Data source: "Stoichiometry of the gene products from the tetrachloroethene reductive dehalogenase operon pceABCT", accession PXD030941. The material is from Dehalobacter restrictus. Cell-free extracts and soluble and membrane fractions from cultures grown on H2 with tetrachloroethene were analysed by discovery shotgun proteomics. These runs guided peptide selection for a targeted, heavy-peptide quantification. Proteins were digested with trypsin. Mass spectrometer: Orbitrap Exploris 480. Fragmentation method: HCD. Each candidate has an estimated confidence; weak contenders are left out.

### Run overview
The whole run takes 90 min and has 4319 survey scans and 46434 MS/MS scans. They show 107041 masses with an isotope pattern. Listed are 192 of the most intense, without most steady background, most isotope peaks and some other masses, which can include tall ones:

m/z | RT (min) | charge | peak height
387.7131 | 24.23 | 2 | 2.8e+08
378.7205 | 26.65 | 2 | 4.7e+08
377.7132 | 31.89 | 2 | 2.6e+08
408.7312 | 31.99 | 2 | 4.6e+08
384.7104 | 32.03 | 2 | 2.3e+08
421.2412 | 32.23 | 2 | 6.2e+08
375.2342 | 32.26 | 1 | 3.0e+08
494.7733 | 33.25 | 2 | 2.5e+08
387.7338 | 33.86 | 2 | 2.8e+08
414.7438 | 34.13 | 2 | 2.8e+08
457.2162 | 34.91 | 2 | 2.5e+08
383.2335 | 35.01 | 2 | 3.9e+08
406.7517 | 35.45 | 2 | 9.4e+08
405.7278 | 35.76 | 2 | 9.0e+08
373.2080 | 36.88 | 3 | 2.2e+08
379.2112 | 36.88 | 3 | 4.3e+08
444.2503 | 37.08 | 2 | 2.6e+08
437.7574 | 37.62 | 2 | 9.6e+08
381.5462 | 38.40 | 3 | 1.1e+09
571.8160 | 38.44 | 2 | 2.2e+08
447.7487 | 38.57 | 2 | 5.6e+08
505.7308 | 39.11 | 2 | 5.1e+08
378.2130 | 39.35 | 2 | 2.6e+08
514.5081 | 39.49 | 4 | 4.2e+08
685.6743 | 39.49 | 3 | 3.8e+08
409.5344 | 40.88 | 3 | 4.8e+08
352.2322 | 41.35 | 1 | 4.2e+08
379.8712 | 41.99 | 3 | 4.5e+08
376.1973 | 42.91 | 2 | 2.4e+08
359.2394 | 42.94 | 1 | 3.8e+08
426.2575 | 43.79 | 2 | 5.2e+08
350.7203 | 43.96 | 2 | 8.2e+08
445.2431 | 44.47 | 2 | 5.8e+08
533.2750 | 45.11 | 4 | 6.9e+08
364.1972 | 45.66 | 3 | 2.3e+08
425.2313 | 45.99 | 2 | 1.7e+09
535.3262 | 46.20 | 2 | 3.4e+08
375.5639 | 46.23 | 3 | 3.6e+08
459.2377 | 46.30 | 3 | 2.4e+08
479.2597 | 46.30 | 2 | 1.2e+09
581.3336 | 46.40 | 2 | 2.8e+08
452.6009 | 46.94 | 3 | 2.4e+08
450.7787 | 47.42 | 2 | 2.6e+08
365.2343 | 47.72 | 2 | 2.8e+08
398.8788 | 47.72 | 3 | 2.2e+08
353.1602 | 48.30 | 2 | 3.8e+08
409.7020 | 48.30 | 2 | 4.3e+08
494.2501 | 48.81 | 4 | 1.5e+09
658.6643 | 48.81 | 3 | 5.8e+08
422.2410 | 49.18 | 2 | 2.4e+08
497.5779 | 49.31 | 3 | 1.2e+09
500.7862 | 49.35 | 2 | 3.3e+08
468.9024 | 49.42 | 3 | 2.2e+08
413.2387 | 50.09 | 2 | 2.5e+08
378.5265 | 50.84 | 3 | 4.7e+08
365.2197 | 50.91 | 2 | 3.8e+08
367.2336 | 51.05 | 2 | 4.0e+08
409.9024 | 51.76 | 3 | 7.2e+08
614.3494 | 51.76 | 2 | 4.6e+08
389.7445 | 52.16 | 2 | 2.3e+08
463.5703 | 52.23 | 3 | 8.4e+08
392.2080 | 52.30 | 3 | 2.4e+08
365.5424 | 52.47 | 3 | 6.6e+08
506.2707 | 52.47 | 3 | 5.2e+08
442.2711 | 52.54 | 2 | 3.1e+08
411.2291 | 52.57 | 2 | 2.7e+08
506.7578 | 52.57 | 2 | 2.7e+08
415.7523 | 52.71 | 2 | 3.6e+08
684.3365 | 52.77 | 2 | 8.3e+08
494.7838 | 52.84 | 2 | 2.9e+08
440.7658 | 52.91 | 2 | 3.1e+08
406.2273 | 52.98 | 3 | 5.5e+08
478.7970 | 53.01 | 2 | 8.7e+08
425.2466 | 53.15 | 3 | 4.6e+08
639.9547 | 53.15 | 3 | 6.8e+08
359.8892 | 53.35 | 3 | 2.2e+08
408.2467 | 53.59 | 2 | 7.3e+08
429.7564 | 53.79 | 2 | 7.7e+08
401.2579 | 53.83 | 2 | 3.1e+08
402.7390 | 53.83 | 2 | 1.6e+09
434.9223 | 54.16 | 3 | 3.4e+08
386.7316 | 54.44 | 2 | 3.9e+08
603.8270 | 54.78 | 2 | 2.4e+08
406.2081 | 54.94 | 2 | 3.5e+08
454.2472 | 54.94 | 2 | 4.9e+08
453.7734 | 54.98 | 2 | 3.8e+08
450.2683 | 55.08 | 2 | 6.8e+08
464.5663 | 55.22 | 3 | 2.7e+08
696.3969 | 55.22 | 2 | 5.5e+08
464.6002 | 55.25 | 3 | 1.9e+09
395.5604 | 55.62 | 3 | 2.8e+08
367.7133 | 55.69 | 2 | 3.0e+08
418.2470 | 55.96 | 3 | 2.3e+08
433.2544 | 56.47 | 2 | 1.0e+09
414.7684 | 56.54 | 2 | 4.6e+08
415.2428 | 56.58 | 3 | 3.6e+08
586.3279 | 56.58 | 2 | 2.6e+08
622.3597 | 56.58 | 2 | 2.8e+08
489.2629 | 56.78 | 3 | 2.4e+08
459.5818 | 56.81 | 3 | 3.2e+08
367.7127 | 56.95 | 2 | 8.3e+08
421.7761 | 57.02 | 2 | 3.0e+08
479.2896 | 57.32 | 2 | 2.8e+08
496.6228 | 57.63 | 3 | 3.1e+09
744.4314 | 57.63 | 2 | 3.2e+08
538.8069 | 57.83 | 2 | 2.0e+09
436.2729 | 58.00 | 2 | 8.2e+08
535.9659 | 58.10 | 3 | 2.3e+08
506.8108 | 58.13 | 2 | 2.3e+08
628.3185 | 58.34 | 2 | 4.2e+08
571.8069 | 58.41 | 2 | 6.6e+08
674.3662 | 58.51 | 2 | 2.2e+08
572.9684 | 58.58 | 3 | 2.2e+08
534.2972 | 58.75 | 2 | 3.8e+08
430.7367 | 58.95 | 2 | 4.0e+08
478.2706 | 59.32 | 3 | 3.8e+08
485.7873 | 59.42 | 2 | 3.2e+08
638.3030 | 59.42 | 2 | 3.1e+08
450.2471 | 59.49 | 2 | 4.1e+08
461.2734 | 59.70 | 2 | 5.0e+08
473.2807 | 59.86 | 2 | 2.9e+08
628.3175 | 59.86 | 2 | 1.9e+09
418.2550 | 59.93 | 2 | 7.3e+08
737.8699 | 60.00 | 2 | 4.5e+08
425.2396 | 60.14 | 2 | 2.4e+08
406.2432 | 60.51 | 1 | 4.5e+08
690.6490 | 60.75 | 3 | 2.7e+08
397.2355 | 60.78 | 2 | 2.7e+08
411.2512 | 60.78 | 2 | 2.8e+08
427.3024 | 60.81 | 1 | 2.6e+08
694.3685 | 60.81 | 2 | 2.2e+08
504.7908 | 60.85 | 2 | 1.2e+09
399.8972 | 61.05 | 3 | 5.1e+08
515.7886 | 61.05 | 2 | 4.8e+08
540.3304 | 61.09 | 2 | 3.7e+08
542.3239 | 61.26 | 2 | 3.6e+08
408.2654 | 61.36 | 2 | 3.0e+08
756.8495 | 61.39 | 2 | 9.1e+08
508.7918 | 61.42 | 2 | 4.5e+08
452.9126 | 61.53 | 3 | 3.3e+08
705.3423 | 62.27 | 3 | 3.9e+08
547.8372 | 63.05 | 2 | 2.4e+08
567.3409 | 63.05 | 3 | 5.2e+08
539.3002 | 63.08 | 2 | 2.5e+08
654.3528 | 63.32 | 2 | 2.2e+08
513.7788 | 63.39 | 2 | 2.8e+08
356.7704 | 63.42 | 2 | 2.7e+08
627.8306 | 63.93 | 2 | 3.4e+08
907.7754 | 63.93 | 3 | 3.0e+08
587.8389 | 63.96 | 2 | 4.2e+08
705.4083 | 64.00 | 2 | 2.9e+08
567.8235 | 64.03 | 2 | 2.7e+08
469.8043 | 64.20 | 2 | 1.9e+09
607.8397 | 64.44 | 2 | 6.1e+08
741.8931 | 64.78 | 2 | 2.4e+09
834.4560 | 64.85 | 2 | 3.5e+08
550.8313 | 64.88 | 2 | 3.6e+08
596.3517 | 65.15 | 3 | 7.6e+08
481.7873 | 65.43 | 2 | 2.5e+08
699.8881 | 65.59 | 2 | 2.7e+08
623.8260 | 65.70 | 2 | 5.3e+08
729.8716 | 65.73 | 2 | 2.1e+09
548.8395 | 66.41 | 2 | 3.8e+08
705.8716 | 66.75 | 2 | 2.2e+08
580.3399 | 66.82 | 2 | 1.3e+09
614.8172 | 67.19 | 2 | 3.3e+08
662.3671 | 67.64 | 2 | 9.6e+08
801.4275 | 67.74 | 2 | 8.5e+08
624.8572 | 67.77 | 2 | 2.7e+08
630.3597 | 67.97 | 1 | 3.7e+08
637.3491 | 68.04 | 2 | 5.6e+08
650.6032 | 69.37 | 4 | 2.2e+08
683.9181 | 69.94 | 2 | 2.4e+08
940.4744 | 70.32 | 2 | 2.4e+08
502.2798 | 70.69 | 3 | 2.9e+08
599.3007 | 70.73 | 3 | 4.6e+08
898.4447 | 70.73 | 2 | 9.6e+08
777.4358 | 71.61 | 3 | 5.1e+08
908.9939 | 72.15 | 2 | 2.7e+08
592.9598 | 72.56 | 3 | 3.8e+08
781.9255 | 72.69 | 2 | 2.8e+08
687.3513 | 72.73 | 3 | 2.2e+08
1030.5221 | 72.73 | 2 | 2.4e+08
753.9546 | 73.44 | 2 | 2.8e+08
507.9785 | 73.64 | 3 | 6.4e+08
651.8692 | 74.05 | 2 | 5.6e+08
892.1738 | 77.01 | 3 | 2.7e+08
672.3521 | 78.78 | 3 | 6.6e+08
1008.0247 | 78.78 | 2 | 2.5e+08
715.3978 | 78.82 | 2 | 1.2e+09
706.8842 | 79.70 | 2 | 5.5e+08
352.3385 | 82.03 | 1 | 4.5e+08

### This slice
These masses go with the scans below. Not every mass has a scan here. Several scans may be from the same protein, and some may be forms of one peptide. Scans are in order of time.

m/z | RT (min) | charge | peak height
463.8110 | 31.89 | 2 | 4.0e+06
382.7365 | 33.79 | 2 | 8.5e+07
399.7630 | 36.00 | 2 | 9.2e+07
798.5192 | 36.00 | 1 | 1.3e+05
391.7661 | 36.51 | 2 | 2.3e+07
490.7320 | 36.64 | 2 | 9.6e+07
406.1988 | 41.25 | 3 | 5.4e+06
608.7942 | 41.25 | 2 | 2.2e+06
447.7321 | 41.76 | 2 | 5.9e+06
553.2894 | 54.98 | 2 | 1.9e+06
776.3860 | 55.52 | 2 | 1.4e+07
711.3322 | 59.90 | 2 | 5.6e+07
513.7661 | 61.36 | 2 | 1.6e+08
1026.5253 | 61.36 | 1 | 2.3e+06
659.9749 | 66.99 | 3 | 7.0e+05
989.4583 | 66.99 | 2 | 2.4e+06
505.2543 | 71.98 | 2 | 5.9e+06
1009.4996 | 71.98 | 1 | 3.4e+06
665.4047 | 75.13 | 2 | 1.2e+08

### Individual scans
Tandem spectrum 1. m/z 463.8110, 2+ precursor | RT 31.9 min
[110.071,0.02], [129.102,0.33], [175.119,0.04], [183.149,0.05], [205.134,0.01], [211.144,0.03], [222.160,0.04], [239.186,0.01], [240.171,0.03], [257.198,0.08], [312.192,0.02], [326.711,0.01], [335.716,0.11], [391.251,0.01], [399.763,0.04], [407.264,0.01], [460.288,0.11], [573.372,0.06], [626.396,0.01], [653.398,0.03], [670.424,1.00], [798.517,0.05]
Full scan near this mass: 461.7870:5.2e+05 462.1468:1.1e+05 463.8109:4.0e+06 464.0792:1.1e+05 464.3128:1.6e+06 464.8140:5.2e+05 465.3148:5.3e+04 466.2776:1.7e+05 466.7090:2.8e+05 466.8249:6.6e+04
Ions assigned: 670.424 y6, 460.288 y4, 335.716 y6^2, 257.198 b2, 573.372 y5, 798.517 y7, 183.149 PI-CO internal, 399.763 y7^2, 175.119 y1, 653.398 y6-NH3, 240.171 b2-NH3, 211.144 PI internal, 312.192 PIT internal, 326.711 y6-H2O^2, 391.251 y7-NH3^2, 239.186 b2-H2O
Peptide: KKPITIAR - near certain, 99%
From: Isocitrate dehydrogenase [NADP] (GQ588_09790, A0A857DJC6)

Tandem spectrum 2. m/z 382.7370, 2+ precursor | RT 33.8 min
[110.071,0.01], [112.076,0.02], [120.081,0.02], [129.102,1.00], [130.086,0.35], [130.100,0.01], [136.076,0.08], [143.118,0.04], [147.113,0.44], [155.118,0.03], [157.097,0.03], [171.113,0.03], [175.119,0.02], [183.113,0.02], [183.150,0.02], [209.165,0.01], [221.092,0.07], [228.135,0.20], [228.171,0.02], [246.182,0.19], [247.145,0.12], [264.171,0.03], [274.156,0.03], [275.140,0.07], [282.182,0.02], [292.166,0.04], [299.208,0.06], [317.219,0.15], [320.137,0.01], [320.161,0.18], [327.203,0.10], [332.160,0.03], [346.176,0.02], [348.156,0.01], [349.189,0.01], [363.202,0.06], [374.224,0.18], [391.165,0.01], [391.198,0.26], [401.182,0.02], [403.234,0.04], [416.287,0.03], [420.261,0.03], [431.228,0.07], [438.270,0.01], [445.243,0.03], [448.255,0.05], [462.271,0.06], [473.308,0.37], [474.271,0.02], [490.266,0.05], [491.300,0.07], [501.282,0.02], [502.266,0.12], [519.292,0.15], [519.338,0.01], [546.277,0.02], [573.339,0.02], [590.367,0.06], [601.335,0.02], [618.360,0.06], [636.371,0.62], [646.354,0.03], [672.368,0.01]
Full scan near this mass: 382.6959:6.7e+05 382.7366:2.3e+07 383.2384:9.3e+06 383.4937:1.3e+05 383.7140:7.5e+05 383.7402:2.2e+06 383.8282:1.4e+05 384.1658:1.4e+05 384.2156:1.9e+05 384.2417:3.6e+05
Ions assigned: 129.102 y1-H2O, 636.371 y6, 147.113 y1, 473.308 y5, 130.086 y1-NH3, 391.198 YGVA internal, 228.135 GVA internal, 246.182 y2, 374.224 parent-NH3^2, 320.161 YGV internal, 317.219 y3, 519.292 b5, 502.266 b5-NH3, 327.203 GVAV internal, 136.076 Imm-Y, 491.300 a5, 431.228 b4-NH3, 275.140 b2-NH3, 221.092 YG internal, 590.367 a6, 299.208 y3-H2O, 618.360 b6, 448.255 b4, 292.166 b2, 143.118 VA-CO internal, 157.097 GV internal, 420.261 a4, 264.171 a2, 416.287 y4, 171.113 VA internal, 332.160 b3-NH3, 274.156 b2-H2O, 228.171 y2-H2O, 601.335 b6-NH3, 501.282 b5-H2O, 349.189 b3
Peptide: KYGVAVK - near certain, 99%
From: Isocitrate dehydrogenase [NADP] (GQ588_09790, A0A857DJC6)

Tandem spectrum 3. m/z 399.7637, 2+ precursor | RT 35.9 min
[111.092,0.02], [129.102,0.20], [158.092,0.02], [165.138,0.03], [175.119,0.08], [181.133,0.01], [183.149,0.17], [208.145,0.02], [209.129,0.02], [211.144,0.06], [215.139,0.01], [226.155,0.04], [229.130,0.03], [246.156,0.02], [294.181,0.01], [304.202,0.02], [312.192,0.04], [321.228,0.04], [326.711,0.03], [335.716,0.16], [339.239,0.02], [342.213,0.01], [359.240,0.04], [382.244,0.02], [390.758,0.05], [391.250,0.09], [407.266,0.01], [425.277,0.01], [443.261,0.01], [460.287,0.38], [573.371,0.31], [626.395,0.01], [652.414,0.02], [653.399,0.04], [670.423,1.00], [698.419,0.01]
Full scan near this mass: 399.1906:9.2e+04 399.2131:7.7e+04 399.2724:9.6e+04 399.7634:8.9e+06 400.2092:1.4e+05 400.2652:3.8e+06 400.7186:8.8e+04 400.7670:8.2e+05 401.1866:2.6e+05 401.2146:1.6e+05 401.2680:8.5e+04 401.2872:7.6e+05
Against scan 1, the neutral mass is about 128.09 Da lighter. Shared peaks include scan 1's y1, y4, y5, y6 and y6^2.
Ions assigned: 670.423 y6, 460.287 y4, 573.371 y5, 183.149 PI-CO internal, 335.716 y6^2, 391.250 parent-NH3^2, 175.119 y1, 211.144 PI internal, 390.758 parent-H2O^2, 312.192 PIT internal, 359.240 y3, 653.399 y6-NH3, 321.228 b3-H2O, 226.155 b2, 229.130 y2-NH3, 326.711 y6-H2O^2, 209.129 b2-NH3, 652.414 y6-H2O, 246.156 y2, 158.092 y1-NH3, 208.145 b2-H2O, 339.239 b3, 215.139 IT internal, 443.261 y4-NH3, 294.181 PIT-H2O internal, 425.277 PITI internal, 342.213 y3-NH3
Peptide: KPITIAR - near certain, 99%
From: Isocitrate dehydrogenase [NADP] (GQ588_09790, A0A857DJC6)

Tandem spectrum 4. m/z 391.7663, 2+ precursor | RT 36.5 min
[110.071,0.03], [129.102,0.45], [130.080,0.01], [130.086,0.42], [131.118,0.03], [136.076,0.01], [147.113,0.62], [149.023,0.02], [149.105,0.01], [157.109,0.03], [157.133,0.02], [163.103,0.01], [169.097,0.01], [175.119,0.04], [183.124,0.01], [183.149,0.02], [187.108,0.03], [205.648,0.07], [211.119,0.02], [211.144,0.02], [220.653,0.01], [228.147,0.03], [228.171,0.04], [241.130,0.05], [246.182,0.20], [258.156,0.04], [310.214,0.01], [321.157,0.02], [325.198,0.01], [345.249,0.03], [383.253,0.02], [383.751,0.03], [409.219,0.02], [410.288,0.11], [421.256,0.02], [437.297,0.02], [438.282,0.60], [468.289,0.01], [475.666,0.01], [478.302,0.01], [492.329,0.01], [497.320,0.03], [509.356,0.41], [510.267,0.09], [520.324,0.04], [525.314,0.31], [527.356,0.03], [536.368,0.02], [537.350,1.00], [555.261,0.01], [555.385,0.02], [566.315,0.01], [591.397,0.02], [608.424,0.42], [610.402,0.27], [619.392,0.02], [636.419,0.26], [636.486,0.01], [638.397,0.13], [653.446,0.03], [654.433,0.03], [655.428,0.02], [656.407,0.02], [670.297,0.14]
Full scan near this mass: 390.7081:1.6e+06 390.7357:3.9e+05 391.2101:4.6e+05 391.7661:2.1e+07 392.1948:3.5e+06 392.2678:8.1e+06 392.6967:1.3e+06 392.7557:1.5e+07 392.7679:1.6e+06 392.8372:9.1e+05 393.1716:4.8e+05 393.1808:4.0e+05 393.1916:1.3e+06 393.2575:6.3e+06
Ions assigned: 537.350 b5, 147.113 y1, 438.282 b4, 129.102 y1-H2O, 130.086 y1-NH3, 608.424 a6, 509.356 a5, 636.419 b6, 246.182 y2, 410.288 a4, 520.324 b5-NH3, 228.171 y2-H2O, 228.147 b2, 345.249 y3, 421.256 b4-NH3, 183.149 PI-CO internal, 211.119 b2-NH3, 619.392 b6-NH3, 383.253 parent-NH3^2, 211.144 PI internal, 555.385 y5, 325.198 b3, 169.097 AP internal, 310.214 PIV internal
Peptide: RAPIVVK - near certain, 98%
From: Isocitrate dehydrogenase [NADP] (GQ588_09790, A0A857DJC6)

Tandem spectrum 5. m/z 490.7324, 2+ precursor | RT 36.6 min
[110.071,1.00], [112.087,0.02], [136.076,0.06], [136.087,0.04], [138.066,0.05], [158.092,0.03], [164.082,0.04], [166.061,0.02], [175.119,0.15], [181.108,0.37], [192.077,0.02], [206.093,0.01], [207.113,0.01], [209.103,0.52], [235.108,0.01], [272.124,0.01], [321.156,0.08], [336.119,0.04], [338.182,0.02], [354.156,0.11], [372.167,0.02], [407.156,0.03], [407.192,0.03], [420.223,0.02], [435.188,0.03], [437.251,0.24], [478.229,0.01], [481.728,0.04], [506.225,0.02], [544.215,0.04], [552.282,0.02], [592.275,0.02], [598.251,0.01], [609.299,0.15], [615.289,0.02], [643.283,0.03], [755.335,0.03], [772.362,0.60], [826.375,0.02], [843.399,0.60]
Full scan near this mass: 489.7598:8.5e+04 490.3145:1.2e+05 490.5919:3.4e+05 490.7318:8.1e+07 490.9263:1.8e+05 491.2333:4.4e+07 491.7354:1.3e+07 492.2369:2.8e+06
Ions assigned: 110.071 Imm-H, 772.362 y6, 843.399 y7, 209.103 b2, 181.108 a2, 437.251 y3, 175.119 y1, 609.299 y5, 354.156 b3-H2O, 321.156 y2-NH3, 136.076 Imm-Y, 481.728 parent-H2O^2, 544.215 b5, 336.119 YGD internal, 158.092 y1-NH3, 407.156 AYGD internal, 435.188 YGDV internal, 643.283 b6, 755.335 y6-NH3, 372.167 b3, 338.182 y2, 420.223 y3-NH3, 552.282 y4, 112.087 Imm-R-NH3, 615.289 a6, 826.375 y7-NH3, 592.275 y5-NH3, 272.124 GDV internal, 207.113 AY-CO internal, 235.108 AY internal, 206.093 b4-H2O^2
Peptide: HAYGDVYR - near certain, 99%
From: Isocitrate dehydrogenase [NADP] (GQ588_09790, A0A857DJC6)

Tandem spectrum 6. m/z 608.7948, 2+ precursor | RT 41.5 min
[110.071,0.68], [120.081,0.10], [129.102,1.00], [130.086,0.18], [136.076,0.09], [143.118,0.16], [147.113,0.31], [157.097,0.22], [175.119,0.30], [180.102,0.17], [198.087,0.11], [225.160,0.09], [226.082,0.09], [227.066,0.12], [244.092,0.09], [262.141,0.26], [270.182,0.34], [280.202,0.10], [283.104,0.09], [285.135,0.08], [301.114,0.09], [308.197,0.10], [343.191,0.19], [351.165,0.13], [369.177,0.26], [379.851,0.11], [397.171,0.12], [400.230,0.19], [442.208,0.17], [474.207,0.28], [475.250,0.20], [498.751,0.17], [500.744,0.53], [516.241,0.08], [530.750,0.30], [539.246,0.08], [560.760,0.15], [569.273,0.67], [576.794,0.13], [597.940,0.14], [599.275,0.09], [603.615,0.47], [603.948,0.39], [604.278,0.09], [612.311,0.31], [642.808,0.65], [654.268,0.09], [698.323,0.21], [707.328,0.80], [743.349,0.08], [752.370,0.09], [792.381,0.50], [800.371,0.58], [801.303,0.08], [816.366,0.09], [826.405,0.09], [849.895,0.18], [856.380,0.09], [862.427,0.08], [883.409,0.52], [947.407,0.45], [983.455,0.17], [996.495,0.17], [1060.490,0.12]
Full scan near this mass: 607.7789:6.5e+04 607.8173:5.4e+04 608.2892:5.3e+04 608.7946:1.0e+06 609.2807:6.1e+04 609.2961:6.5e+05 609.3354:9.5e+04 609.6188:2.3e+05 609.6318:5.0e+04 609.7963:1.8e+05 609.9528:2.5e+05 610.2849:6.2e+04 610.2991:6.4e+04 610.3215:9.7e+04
Ions assigned: 129.102 a2, 110.071 Imm-H, 800.371 y7, 883.409 y8-CH4SO, 792.381 b8-CH4SO, 947.407 y8, 270.182 b3, 147.113 y1, 612.311 y5, 530.750 y9^2, 474.207 y8^2, 262.141 y2, 157.097 b2, 475.250 y4, 130.086 y1-NH3, 498.751 y9-CH4SO^2, 442.208 y8-CH4SO^2, 996.495 y9-CH4SO, 576.794 parent-CH4SO^2, 1060.490 y9, 856.380 b8, 743.349 y6
Peptide: GVIM[Oxidation]GMHNVDK - near certain, 98%
From: Isocitrate dehydrogenase [NADP] (GQ588_09790, A0A857DJC6)

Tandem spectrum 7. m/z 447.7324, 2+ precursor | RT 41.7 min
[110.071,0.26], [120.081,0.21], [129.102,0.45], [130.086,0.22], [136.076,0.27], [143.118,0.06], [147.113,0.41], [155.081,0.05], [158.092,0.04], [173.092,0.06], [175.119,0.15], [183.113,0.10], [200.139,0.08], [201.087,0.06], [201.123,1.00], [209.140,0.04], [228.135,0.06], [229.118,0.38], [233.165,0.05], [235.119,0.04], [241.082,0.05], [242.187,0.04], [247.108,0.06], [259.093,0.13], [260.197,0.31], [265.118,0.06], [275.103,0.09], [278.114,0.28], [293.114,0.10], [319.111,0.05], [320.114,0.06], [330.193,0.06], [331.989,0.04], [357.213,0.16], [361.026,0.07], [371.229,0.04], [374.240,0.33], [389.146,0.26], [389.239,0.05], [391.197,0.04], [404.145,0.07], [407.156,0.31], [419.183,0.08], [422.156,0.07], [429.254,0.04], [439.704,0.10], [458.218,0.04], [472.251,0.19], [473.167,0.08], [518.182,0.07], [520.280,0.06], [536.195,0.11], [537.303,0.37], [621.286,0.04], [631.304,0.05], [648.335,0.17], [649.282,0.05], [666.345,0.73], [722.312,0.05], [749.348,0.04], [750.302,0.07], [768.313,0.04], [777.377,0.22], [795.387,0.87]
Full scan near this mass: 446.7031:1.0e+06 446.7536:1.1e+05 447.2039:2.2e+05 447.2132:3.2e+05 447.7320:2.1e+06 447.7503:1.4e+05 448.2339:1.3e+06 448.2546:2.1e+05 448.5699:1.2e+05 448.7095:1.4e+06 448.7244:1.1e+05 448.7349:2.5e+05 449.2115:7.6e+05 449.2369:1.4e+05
Ions assigned: 201.123 a2, 795.387 y6, 666.345 y5, 129.102 y1-H2O, 147.113 y1, 229.118 b2, 537.303 y4, 374.240 y3, 407.156 EYN internal, 260.197 y2, 278.114 YN internal, 136.076 Imm-Y, 389.146 EYN-H2O internal, 777.377 y6-H2O, 130.086 y1-NH3, 648.335 y5-H2O, 357.213 y3-NH3, 259.093 EE internal, 536.195 EEYN internal, 293.114 EY internal, 275.103 EY-H2O internal, 200.139 NL-CO internal, 404.145 EEY-H2O internal, 422.156 EEY internal, 265.118 EY-CO internal, 520.280 y4-NH3, 228.135 NL internal, 241.082 EE-H2O internal, 242.187 y2-H2O, 391.197 YNL internal
Peptide: VEEYNLK - near certain, 99%
From: Isocitrate dehydrogenase [NADP] (GQ588_09790, A0A857DJC6)

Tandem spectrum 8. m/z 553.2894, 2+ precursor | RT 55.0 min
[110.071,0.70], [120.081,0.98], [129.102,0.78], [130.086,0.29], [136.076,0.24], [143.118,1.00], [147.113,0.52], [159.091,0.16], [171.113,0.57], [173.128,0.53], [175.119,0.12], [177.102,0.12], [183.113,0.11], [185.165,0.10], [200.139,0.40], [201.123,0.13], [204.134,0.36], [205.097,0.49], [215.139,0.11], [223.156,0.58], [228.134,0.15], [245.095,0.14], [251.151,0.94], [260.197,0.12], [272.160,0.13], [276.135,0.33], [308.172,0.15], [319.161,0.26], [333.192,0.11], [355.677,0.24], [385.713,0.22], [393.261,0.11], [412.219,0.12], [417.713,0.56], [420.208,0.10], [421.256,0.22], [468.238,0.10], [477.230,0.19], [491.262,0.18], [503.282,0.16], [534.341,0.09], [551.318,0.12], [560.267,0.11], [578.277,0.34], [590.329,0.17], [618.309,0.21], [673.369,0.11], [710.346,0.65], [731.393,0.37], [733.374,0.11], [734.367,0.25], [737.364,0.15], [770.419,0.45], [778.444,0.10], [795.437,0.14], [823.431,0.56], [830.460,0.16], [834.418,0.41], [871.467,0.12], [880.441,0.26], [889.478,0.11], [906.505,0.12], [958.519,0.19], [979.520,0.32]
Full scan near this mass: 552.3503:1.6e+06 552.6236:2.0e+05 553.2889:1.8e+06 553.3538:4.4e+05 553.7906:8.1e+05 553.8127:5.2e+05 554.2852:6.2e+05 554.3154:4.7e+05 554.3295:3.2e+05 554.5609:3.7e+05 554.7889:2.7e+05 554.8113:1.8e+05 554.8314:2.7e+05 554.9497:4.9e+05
Ions assigned: 143.118 a2, 129.102 y1-H2O, 171.113 b2, 417.713 y7^2, 147.113 y1, 770.419 y7-CH4SO, 834.418 y7, 130.086 y1-NH3, 385.713 y7-CH4SO^2, 491.262 y4, 590.329 y5, 159.091 Imm-W, 737.364 y6, 272.160 b3, 871.467 y8-CH4SO, 551.318 b6-CH4SO, 673.369 y6-CH4SO, 333.192 y2, 468.238 y8^2
Peptide: GITPM[Oxidation]VSAWK - near certain, 99%
From: Isocitrate dehydrogenase [NADP] (GQ588_09790, A0A857DJC6)

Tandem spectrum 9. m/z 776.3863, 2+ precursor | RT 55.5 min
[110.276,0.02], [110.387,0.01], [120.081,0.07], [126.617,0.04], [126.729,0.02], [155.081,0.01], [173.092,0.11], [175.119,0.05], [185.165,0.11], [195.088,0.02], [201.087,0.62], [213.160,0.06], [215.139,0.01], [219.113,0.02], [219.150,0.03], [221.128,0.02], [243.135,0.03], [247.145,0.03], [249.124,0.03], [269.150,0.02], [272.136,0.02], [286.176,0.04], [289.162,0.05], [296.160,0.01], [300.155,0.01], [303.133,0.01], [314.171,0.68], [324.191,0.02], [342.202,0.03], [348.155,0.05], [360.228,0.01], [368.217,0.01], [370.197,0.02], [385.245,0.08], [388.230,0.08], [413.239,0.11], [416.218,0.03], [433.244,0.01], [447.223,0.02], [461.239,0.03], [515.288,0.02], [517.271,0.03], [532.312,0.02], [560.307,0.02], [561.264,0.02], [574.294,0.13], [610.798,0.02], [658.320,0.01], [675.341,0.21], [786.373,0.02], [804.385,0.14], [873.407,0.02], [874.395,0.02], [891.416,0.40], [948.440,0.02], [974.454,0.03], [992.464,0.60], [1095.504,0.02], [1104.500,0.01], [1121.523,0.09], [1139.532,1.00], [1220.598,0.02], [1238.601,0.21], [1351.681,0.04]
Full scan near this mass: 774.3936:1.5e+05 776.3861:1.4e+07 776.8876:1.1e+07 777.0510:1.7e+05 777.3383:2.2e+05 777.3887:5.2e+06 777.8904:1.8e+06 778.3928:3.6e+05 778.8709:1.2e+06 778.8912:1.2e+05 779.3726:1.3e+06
Ions assigned: 1139.532 y10, 314.171 b3, 201.087 b2, 992.464 y9, 891.416 y8, 675.341 y6, 1238.601 y11, 804.385 y7, 574.294 y5, 185.165 LV-CO internal, 413.239 b4, 173.092 a2, 1121.523 y10-H2O, 385.245 a4, 388.230 y3, 120.081 Imm-F, 213.160 LV internal, 175.119 y1, 289.162 y2, 1351.681 y12, 286.176 a3, 219.150 VF-CO internal, 974.454 y9-H2O, 247.145 VF internal, 517.271 y4, 249.124 FT internal, 243.135 EL internal, 342.202 ELV internal, 561.264 y10-H2O^2, 873.407 y8-H2O, 221.128 FT-CO internal, 1220.598 y11-H2O, 272.136 y2-NH3, 874.395 y8-NH3, 786.373 y7-H2O, 610.798 y11-H2O^2, 560.307 b5, 532.312 a5, 324.191 ELV-H2O internal, 658.320 y6-NH3, 215.139 EL-CO internal, 360.228 LVF internal, 296.160 b3-H2O
Peptide: AELVFTSETGEVNR - near certain, 99%
From: Isocitrate dehydrogenase [NADP] (GQ588_09790, A0A857DJC6)

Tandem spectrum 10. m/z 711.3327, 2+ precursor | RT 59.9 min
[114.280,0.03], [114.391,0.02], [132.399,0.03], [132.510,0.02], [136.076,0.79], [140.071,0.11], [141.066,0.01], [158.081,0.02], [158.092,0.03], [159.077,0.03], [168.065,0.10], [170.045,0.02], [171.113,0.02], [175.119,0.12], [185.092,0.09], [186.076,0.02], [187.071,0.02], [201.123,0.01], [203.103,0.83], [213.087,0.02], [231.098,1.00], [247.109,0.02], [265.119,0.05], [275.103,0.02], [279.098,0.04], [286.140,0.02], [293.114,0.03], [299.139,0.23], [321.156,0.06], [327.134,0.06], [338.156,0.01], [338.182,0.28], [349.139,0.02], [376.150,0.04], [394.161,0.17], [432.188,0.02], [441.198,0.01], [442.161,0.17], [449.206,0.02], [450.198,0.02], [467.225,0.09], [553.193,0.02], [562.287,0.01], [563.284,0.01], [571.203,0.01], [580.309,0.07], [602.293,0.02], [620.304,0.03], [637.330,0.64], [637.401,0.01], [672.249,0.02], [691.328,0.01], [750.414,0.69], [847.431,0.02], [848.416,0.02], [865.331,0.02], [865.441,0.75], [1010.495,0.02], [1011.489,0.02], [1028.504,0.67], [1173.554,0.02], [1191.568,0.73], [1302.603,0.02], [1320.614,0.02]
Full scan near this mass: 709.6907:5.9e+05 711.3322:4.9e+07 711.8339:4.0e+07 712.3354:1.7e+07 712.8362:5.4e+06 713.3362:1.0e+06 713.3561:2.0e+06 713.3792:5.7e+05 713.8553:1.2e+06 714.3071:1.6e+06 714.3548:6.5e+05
Ions assigned: 231.098 b2, 203.103 a2, 136.076 Imm-Y, 865.441 y7, 1191.568 y9, 750.414 y6, 1028.504 y8, 637.330 y5, 338.182 y2, 299.139 YY-CO internal, 394.161 b3, 442.161 YYD internal, 175.119 y1, 467.225 y3, 580.309 y4, 327.134 YY internal, 321.156 y2-NH3, 265.119 EY-CO internal, 279.098 YD internal, 376.150 b3-H2O, 158.092 y1-NH3, 293.114 EY internal, 620.304 y5-NH3, 171.113 LG internal, 672.249 b5, 286.140 DLG internal, 1173.554 y9-H2O, 449.206 YDLG internal, 1320.614 y10, 848.416 y7-NH3, 275.103 EY-H2O internal, 450.198 y3-NH3, 213.087 b2-H2O, 847.431 y7-H2O, 1010.495 y8-H2O, 1302.603 y10-H2O, 563.284 y4-NH3, 571.203 EYYD internal
Peptide: TEYYDLGLEYR - near certain, 99%
From: Isocitrate dehydrogenase [NADP] (GQ588_09790, A0A857DJC6)

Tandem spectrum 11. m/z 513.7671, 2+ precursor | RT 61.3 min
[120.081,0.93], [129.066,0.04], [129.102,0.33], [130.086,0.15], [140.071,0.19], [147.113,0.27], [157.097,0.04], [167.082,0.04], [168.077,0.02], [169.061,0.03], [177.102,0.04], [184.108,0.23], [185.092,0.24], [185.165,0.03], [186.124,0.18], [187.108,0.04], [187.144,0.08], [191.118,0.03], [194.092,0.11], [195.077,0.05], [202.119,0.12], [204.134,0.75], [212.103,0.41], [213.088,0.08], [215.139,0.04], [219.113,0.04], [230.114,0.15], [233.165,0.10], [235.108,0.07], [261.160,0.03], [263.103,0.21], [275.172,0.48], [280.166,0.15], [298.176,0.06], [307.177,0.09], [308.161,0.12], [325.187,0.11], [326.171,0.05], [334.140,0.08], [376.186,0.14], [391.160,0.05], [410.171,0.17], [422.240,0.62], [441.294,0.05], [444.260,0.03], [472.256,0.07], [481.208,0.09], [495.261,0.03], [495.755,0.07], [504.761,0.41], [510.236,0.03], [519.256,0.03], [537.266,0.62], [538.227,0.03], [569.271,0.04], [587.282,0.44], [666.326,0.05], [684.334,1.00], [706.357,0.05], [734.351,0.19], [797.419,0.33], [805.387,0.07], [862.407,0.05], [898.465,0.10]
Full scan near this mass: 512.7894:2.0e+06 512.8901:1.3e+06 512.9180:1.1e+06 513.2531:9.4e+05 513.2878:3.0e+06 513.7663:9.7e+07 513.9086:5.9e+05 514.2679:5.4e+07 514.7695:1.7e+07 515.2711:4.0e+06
Ions assigned: 684.334 y6, 120.081 Imm-F, 204.134 y2, 422.240 y4, 537.266 y5, 275.172 y3, 587.282 b5-H2O, 212.103 b2-H2O, 504.761 parent-H2O^2, 797.419 y7, 129.102 y1-H2O, 147.113 y1, 263.103 FD internal, 734.351 b6-H2O, 186.124 y2-H2O, 410.171 FDF internal, 230.114 b2, 130.086 y1-NH3, 376.186 IFD internal, 202.119 a2, 325.187 b3-H2O, 898.465 y8, 233.165 IF-CO internal, 481.208 FDFA internal, 334.140 DFA internal, 213.088 b2-NH3, 187.144 TI-CO internal, 235.108 FD-CO internal, 805.387 b7-H2O, 472.256 b4-H2O, 862.407 b8-H2O, 391.160 DFAG internal, 666.326 y6-H2O, 326.171 b3-NH3, 129.066 AG internal, 187.108 y2-NH3, 219.113 FA internal, 215.139 TI internal, 261.160 IF internal, 519.256 y5-H2O, 191.118 FA-CO internal
Peptide: QTIFDFAGK - near certain, 99%
From: Isocitrate dehydrogenase [NADP] (GQ588_09790, A0A857DJC6)

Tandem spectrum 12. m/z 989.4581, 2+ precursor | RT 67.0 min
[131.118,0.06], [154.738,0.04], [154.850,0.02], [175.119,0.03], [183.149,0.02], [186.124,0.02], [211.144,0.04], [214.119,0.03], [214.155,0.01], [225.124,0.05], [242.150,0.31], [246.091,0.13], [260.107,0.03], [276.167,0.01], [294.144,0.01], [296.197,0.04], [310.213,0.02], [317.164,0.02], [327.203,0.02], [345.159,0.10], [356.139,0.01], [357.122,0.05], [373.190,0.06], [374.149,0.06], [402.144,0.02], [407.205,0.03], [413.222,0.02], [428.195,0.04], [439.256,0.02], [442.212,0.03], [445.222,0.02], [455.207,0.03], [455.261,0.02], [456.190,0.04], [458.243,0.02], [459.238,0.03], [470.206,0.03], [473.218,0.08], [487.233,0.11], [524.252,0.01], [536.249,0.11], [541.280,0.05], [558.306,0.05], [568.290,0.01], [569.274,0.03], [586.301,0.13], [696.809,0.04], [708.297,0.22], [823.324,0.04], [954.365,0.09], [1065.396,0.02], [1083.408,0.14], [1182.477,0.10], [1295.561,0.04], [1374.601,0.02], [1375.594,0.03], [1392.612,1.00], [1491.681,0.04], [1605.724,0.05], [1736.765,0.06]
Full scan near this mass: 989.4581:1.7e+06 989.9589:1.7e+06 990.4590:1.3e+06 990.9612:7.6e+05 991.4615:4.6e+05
Ions assigned: 1392.612 y12, 242.150 b2, 708.297 y6, 1083.408 y9, 586.301 b5, 246.091 MN internal, 536.249 y4, 487.233 b4, 345.159 MNV internal, 1182.477 y10, 954.365 y8, 473.218 QMNV internal, 374.149 QMN internal, 1736.765 y15, 373.190 b3, 558.306 a5, 1605.724 y14, 225.124 b2-NH3, 1491.681 y13, 211.144 PL internal, 1295.561 y11, 696.809 y12^2, 823.324 y7, 214.119 NV internal, 175.119 y1, 260.107 QM internal, 1375.594 y12-NH3, 470.206 b4-NH3, 442.212 MNVP internal, 569.274 b5-NH3, 459.238 a4, 407.205 y3, 1374.601 y12-H2O, 310.213 VPL internal, 186.124 NV-CO internal, 183.149 PL-CO internal, 439.256 PLVE internal, 1065.396 y9-H2O, 568.290 b5-H2O, 214.155 a2, 276.167 y2
Peptide: IQMNVPLVEMDGDEMTR - near certain, 99%
From: Isocitrate dehydrogenase [NADP] (GQ588_09790, A0A857DJC6)

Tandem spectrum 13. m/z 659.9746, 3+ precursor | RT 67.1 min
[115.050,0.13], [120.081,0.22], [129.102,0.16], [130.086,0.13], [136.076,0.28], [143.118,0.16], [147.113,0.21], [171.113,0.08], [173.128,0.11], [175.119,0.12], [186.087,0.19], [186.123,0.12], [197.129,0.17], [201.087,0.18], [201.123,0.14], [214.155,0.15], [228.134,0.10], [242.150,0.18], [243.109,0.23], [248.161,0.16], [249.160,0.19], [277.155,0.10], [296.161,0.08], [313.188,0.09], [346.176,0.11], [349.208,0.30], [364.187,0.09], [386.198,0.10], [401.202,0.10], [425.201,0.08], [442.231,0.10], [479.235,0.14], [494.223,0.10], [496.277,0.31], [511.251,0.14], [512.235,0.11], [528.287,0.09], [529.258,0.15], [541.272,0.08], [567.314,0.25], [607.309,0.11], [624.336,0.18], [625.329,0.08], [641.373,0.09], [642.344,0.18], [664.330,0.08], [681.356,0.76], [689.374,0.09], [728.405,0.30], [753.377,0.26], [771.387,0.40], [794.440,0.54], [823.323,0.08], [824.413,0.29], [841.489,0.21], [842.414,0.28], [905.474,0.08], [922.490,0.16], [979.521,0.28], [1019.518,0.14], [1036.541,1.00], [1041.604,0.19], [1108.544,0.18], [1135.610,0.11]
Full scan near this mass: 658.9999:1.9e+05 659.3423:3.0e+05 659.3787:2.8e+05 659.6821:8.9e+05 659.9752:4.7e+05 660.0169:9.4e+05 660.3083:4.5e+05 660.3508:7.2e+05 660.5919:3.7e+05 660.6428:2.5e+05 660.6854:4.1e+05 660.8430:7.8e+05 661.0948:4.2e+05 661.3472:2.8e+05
Same neutral mass as scan 12, at another charge and at about the same time. Recurring here: scan 12's b2, y1 and y7.
Ions assigned: 242.150 b2, 214.155 a2, 175.119 y1, 823.323 y7
Peptide: IQMNVPLVEMDGDEMTR - toss-up, 60%; alternatively other - toss-up, 40%
From: Isocitrate dehydrogenase [NADP] (GQ588_09790, A0A857DJC6), if the peptide is right
Probable co-eluting peptide: QLAESLEAVGGQINAFTTK, 3+, precursor 659.68. Ions: 147.113 y1, 248.161 y2, 313.188 b3, 349.208 y3, 442.231 b4, 496.277 y4, 529.258 b5, 567.314 y5, 642.344 b6, 681.356 y6, 771.387 b7, 794.440 y7, 979.521 y9, 1036.541 y10, 1135.610 y11

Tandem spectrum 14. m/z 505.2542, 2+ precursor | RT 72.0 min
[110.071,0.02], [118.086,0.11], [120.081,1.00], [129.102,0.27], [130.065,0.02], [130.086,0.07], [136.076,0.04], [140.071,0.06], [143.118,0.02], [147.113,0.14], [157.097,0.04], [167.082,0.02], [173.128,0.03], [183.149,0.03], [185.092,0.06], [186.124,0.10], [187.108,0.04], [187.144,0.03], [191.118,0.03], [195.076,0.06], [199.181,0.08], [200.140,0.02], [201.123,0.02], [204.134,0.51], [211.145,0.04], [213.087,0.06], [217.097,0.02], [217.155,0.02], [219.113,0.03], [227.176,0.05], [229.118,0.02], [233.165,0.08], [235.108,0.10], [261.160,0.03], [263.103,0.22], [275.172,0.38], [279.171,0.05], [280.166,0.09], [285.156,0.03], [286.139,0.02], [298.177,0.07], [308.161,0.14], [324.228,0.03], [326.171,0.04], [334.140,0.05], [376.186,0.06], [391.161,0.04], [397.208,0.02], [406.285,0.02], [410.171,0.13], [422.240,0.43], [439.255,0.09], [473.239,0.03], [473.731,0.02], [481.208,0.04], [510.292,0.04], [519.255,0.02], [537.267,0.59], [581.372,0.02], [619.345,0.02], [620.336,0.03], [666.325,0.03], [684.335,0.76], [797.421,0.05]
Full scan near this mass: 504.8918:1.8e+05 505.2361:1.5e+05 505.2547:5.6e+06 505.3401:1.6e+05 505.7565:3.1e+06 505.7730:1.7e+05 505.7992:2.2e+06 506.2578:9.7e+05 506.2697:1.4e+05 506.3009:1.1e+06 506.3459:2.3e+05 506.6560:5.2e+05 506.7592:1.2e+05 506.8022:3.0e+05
Relative to scan 11, the neutral mass is about 17.03 Da lighter. The peaks in common include that scan's y1, y2, y3, y4, y5, y6 and y7. Moved by the same mass: scan 11's b2 to 213.087.
Ions assigned: 120.081 Imm-F, 684.335 y6, 537.267 y5, 204.134 y2, 422.240 y4, 275.172 y3, 129.102 y1-H2O, 263.103 FD internal, 308.161 b3-H2O, 147.113 y1, 410.171 FDF internal, 235.108 FD-CO internal, 186.124 y2-H2O, 233.165 IF-CO internal, 130.086 y1-NH3, 298.177 a3, 185.092 a2, 213.087 b2, 376.186 IFD internal, 195.076 b2-H2O, 797.421 y7, 334.140 DFA internal, 326.171 b3, 391.161 DFAG internal, 187.108 y2-NH3, 481.208 FDFA internal, 261.160 IF internal, 219.113 FA internal, 191.118 FA-CO internal, 473.239 b4, 666.325 y6-H2O, 519.255 y5-H2O
Peptide: [Gln->pyro-Glu]-QTIFDFAGK - near certain, 99%
From: Isocitrate dehydrogenase [NADP] (GQ588_09790, A0A857DJC6)

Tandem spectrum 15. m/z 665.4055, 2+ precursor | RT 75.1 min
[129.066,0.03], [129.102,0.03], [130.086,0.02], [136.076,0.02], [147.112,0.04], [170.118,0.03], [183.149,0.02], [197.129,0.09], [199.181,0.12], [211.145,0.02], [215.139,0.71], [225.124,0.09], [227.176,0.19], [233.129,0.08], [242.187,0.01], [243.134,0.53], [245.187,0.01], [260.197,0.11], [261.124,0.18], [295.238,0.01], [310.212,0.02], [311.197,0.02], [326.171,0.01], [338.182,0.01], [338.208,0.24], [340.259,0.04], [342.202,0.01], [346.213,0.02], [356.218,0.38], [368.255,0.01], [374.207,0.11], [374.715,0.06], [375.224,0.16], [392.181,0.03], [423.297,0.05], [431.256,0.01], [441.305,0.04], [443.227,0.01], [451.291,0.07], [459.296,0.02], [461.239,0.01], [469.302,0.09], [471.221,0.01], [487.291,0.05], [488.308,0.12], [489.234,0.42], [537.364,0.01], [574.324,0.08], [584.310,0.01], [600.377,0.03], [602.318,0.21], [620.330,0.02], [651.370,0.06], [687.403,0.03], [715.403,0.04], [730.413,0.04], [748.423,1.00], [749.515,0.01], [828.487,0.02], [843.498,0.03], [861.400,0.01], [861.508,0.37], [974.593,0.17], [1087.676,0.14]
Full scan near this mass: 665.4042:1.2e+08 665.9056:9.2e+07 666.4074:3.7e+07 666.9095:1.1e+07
Ions assigned: 748.423 y6, 215.139 a2, 243.134 b2, 489.234 PYID internal, 356.218 b3, 861.508 y7, 338.208 b3-H2O, 602.318 PYIDL internal, 227.176 IL internal, 261.124 PY internal, 974.593 y8, 375.224 y3, 1087.676 y9, 199.181 IL-CO internal, 488.308 y4, 260.197 y2, 374.207 LPY internal, 469.302 b4, 225.124 b2-H2O, 233.129 PY-CO internal, 451.291 b4-H2O, 651.370 y5, 374.715 y6^2, 487.291 LLPY internal, 340.259 ILL internal, 730.413 y6-H2O, 147.112 y1, 441.305 a4, 392.181 YID internal, 843.498 y7-H2O, 129.102 y1-H2O, 136.076 Imm-Y, 130.086 y1-NH3, 211.145 LP internal, 183.149 LP-CO internal, 431.256 y7^2, 342.202 IDL internal, 242.187 y2-H2O
Peptide: EILLLPYIDLK - near certain, 99%
From: Isocitrate dehydrogenase [NADP] (GQ588_09790, A0A857DJC6)

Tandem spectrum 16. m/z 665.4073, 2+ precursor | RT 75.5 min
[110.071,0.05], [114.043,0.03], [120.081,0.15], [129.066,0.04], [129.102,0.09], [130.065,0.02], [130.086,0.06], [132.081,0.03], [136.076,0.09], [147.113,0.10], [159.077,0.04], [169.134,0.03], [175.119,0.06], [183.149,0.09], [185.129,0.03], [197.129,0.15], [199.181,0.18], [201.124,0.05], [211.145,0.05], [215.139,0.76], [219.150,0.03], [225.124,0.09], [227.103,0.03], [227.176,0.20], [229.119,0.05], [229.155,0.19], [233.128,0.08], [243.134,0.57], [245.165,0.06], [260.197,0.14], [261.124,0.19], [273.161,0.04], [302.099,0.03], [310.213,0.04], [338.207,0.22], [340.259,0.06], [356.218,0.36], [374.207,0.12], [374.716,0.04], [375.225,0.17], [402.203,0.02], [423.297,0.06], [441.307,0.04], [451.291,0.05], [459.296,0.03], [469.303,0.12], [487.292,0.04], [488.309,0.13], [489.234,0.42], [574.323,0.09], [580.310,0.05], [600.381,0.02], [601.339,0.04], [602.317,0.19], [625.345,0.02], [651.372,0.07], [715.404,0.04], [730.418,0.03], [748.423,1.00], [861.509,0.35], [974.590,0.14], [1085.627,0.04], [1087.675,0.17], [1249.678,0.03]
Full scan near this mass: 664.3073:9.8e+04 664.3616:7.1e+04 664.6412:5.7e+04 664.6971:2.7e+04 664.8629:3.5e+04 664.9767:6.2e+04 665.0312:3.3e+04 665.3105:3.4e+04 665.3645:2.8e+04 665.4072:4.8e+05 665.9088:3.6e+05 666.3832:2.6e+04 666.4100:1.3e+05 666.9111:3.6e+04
The same precursor as scan 15 and at about the same time. Shared peaks include that scan's y3, y4, y5, y6, y6^2, y7, y8 and y9.
Ions assigned: 748.423 y6, 215.139 a2, 243.134 b2, 489.234 PYID internal, 356.218 b3, 861.509 y7, 338.207 b3-H2O, 227.176 IL internal, 261.124 PY internal, 602.317 PYIDL internal, 199.181 IL-CO internal, 375.225 y3, 1087.675 y9, 974.590 y8, 260.197 y2, 488.309 y4, 469.303 b4, 374.207 LPY internal, 147.113 y1, 136.076 Imm-Y, 129.102 y1-H2O, 225.124 b2-H2O, 183.149 LP-CO internal, 233.128 PY-CO internal, 651.372 y5, 130.086 y1-NH3, 340.259 ILL internal, 211.145 LP internal, 451.291 b4-H2O, 201.124 ID-CO internal, 229.119 ID internal, 374.716 y6^2, 441.307 a4, 487.292 LLPY internal, 730.418 y6-H2O
Peptide: EILLLPYIDLK - near certain, 99%
From: Isocitrate dehydrogenase [NADP] (GQ588_09790, A0A857DJC6)

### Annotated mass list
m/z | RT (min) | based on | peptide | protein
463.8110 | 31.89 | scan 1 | KKPITIAR | Isocitrate dehydrogenase [NADP] (A0A857DJC6)
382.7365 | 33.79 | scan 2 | KYGVAVK | Isocitrate dehydrogenase [NADP] (A0A857DJC6)
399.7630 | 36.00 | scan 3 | KPITIAR | Isocitrate dehydrogenase [NADP] (A0A857DJC6)
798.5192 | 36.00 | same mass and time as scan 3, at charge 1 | KPITIAR | Isocitrate dehydrogenase [NADP] (A0A857DJC6)
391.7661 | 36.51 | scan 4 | RAPIVVK | Isocitrate dehydrogenase [NADP] (A0A857DJC6)
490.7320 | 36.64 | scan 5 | HAYGDVYR | Isocitrate dehydrogenase [NADP] (A0A857DJC6)
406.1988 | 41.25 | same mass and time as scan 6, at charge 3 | GVIM[Oxidation]GMHNVDK | Isocitrate dehydrogenase [NADP] (A0A857DJC6)
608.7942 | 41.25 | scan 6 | GVIM[Oxidation]GMHNVDK | Isocitrate dehydrogenase [NADP] (A0A857DJC6)
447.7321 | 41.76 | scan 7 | VEEYNLK | Isocitrate dehydrogenase [NADP] (A0A857DJC6)
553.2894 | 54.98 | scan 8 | GITPM[Oxidation]VSAWK | Isocitrate dehydrogenase [NADP] (A0A857DJC6)
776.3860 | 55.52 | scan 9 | AELVFTSETGEVNR | Isocitrate dehydrogenase [NADP] (A0A857DJC6)
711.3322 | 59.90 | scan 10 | TEYYDLGLEYR | Isocitrate dehydrogenase [NADP] (A0A857DJC6)
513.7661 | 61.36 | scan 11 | QTIFDFAGK | Isocitrate dehydrogenase [NADP] (A0A857DJC6)
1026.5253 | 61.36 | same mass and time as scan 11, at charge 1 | QTIFDFAGK | Isocitrate dehydrogenase [NADP] (A0A857DJC6)
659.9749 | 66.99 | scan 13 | IQMNVPLVEMDGDEMTR (uncertain) | Isocitrate dehydrogenase [NADP] (A0A857DJC6), if the peptide is right
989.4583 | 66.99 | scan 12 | IQMNVPLVEMDGDEMTR | Isocitrate dehydrogenase [NADP] (A0A857DJC6)
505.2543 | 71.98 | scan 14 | [Gln->pyro-Glu]-QTIFDFAGK | Isocitrate dehydrogenase [NADP] (A0A857DJC6)
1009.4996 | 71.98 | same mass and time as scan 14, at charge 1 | [Gln->pyro-Glu]-QTIFDFAGK | Isocitrate dehydrogenase [NADP] (A0A857DJC6)
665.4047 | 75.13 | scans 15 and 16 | EILLLPYIDLK | Isocitrate dehydrogenase [NADP] (A0A857DJC6)

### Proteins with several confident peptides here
- Scans 1, 2, 3, 4, 5, 6, 7, 8, 9, 10, 11, 12, 14, 15 and 16: 13 peptides of Isocitrate dehydrogenase [NADP] (GQ588_09790, A0A857DJC6). These scans cover residues 4-20, 28-49, 66-72, 83-89, 109-140 and 152-185 of its 403 residues. Scan 13 may belong here too.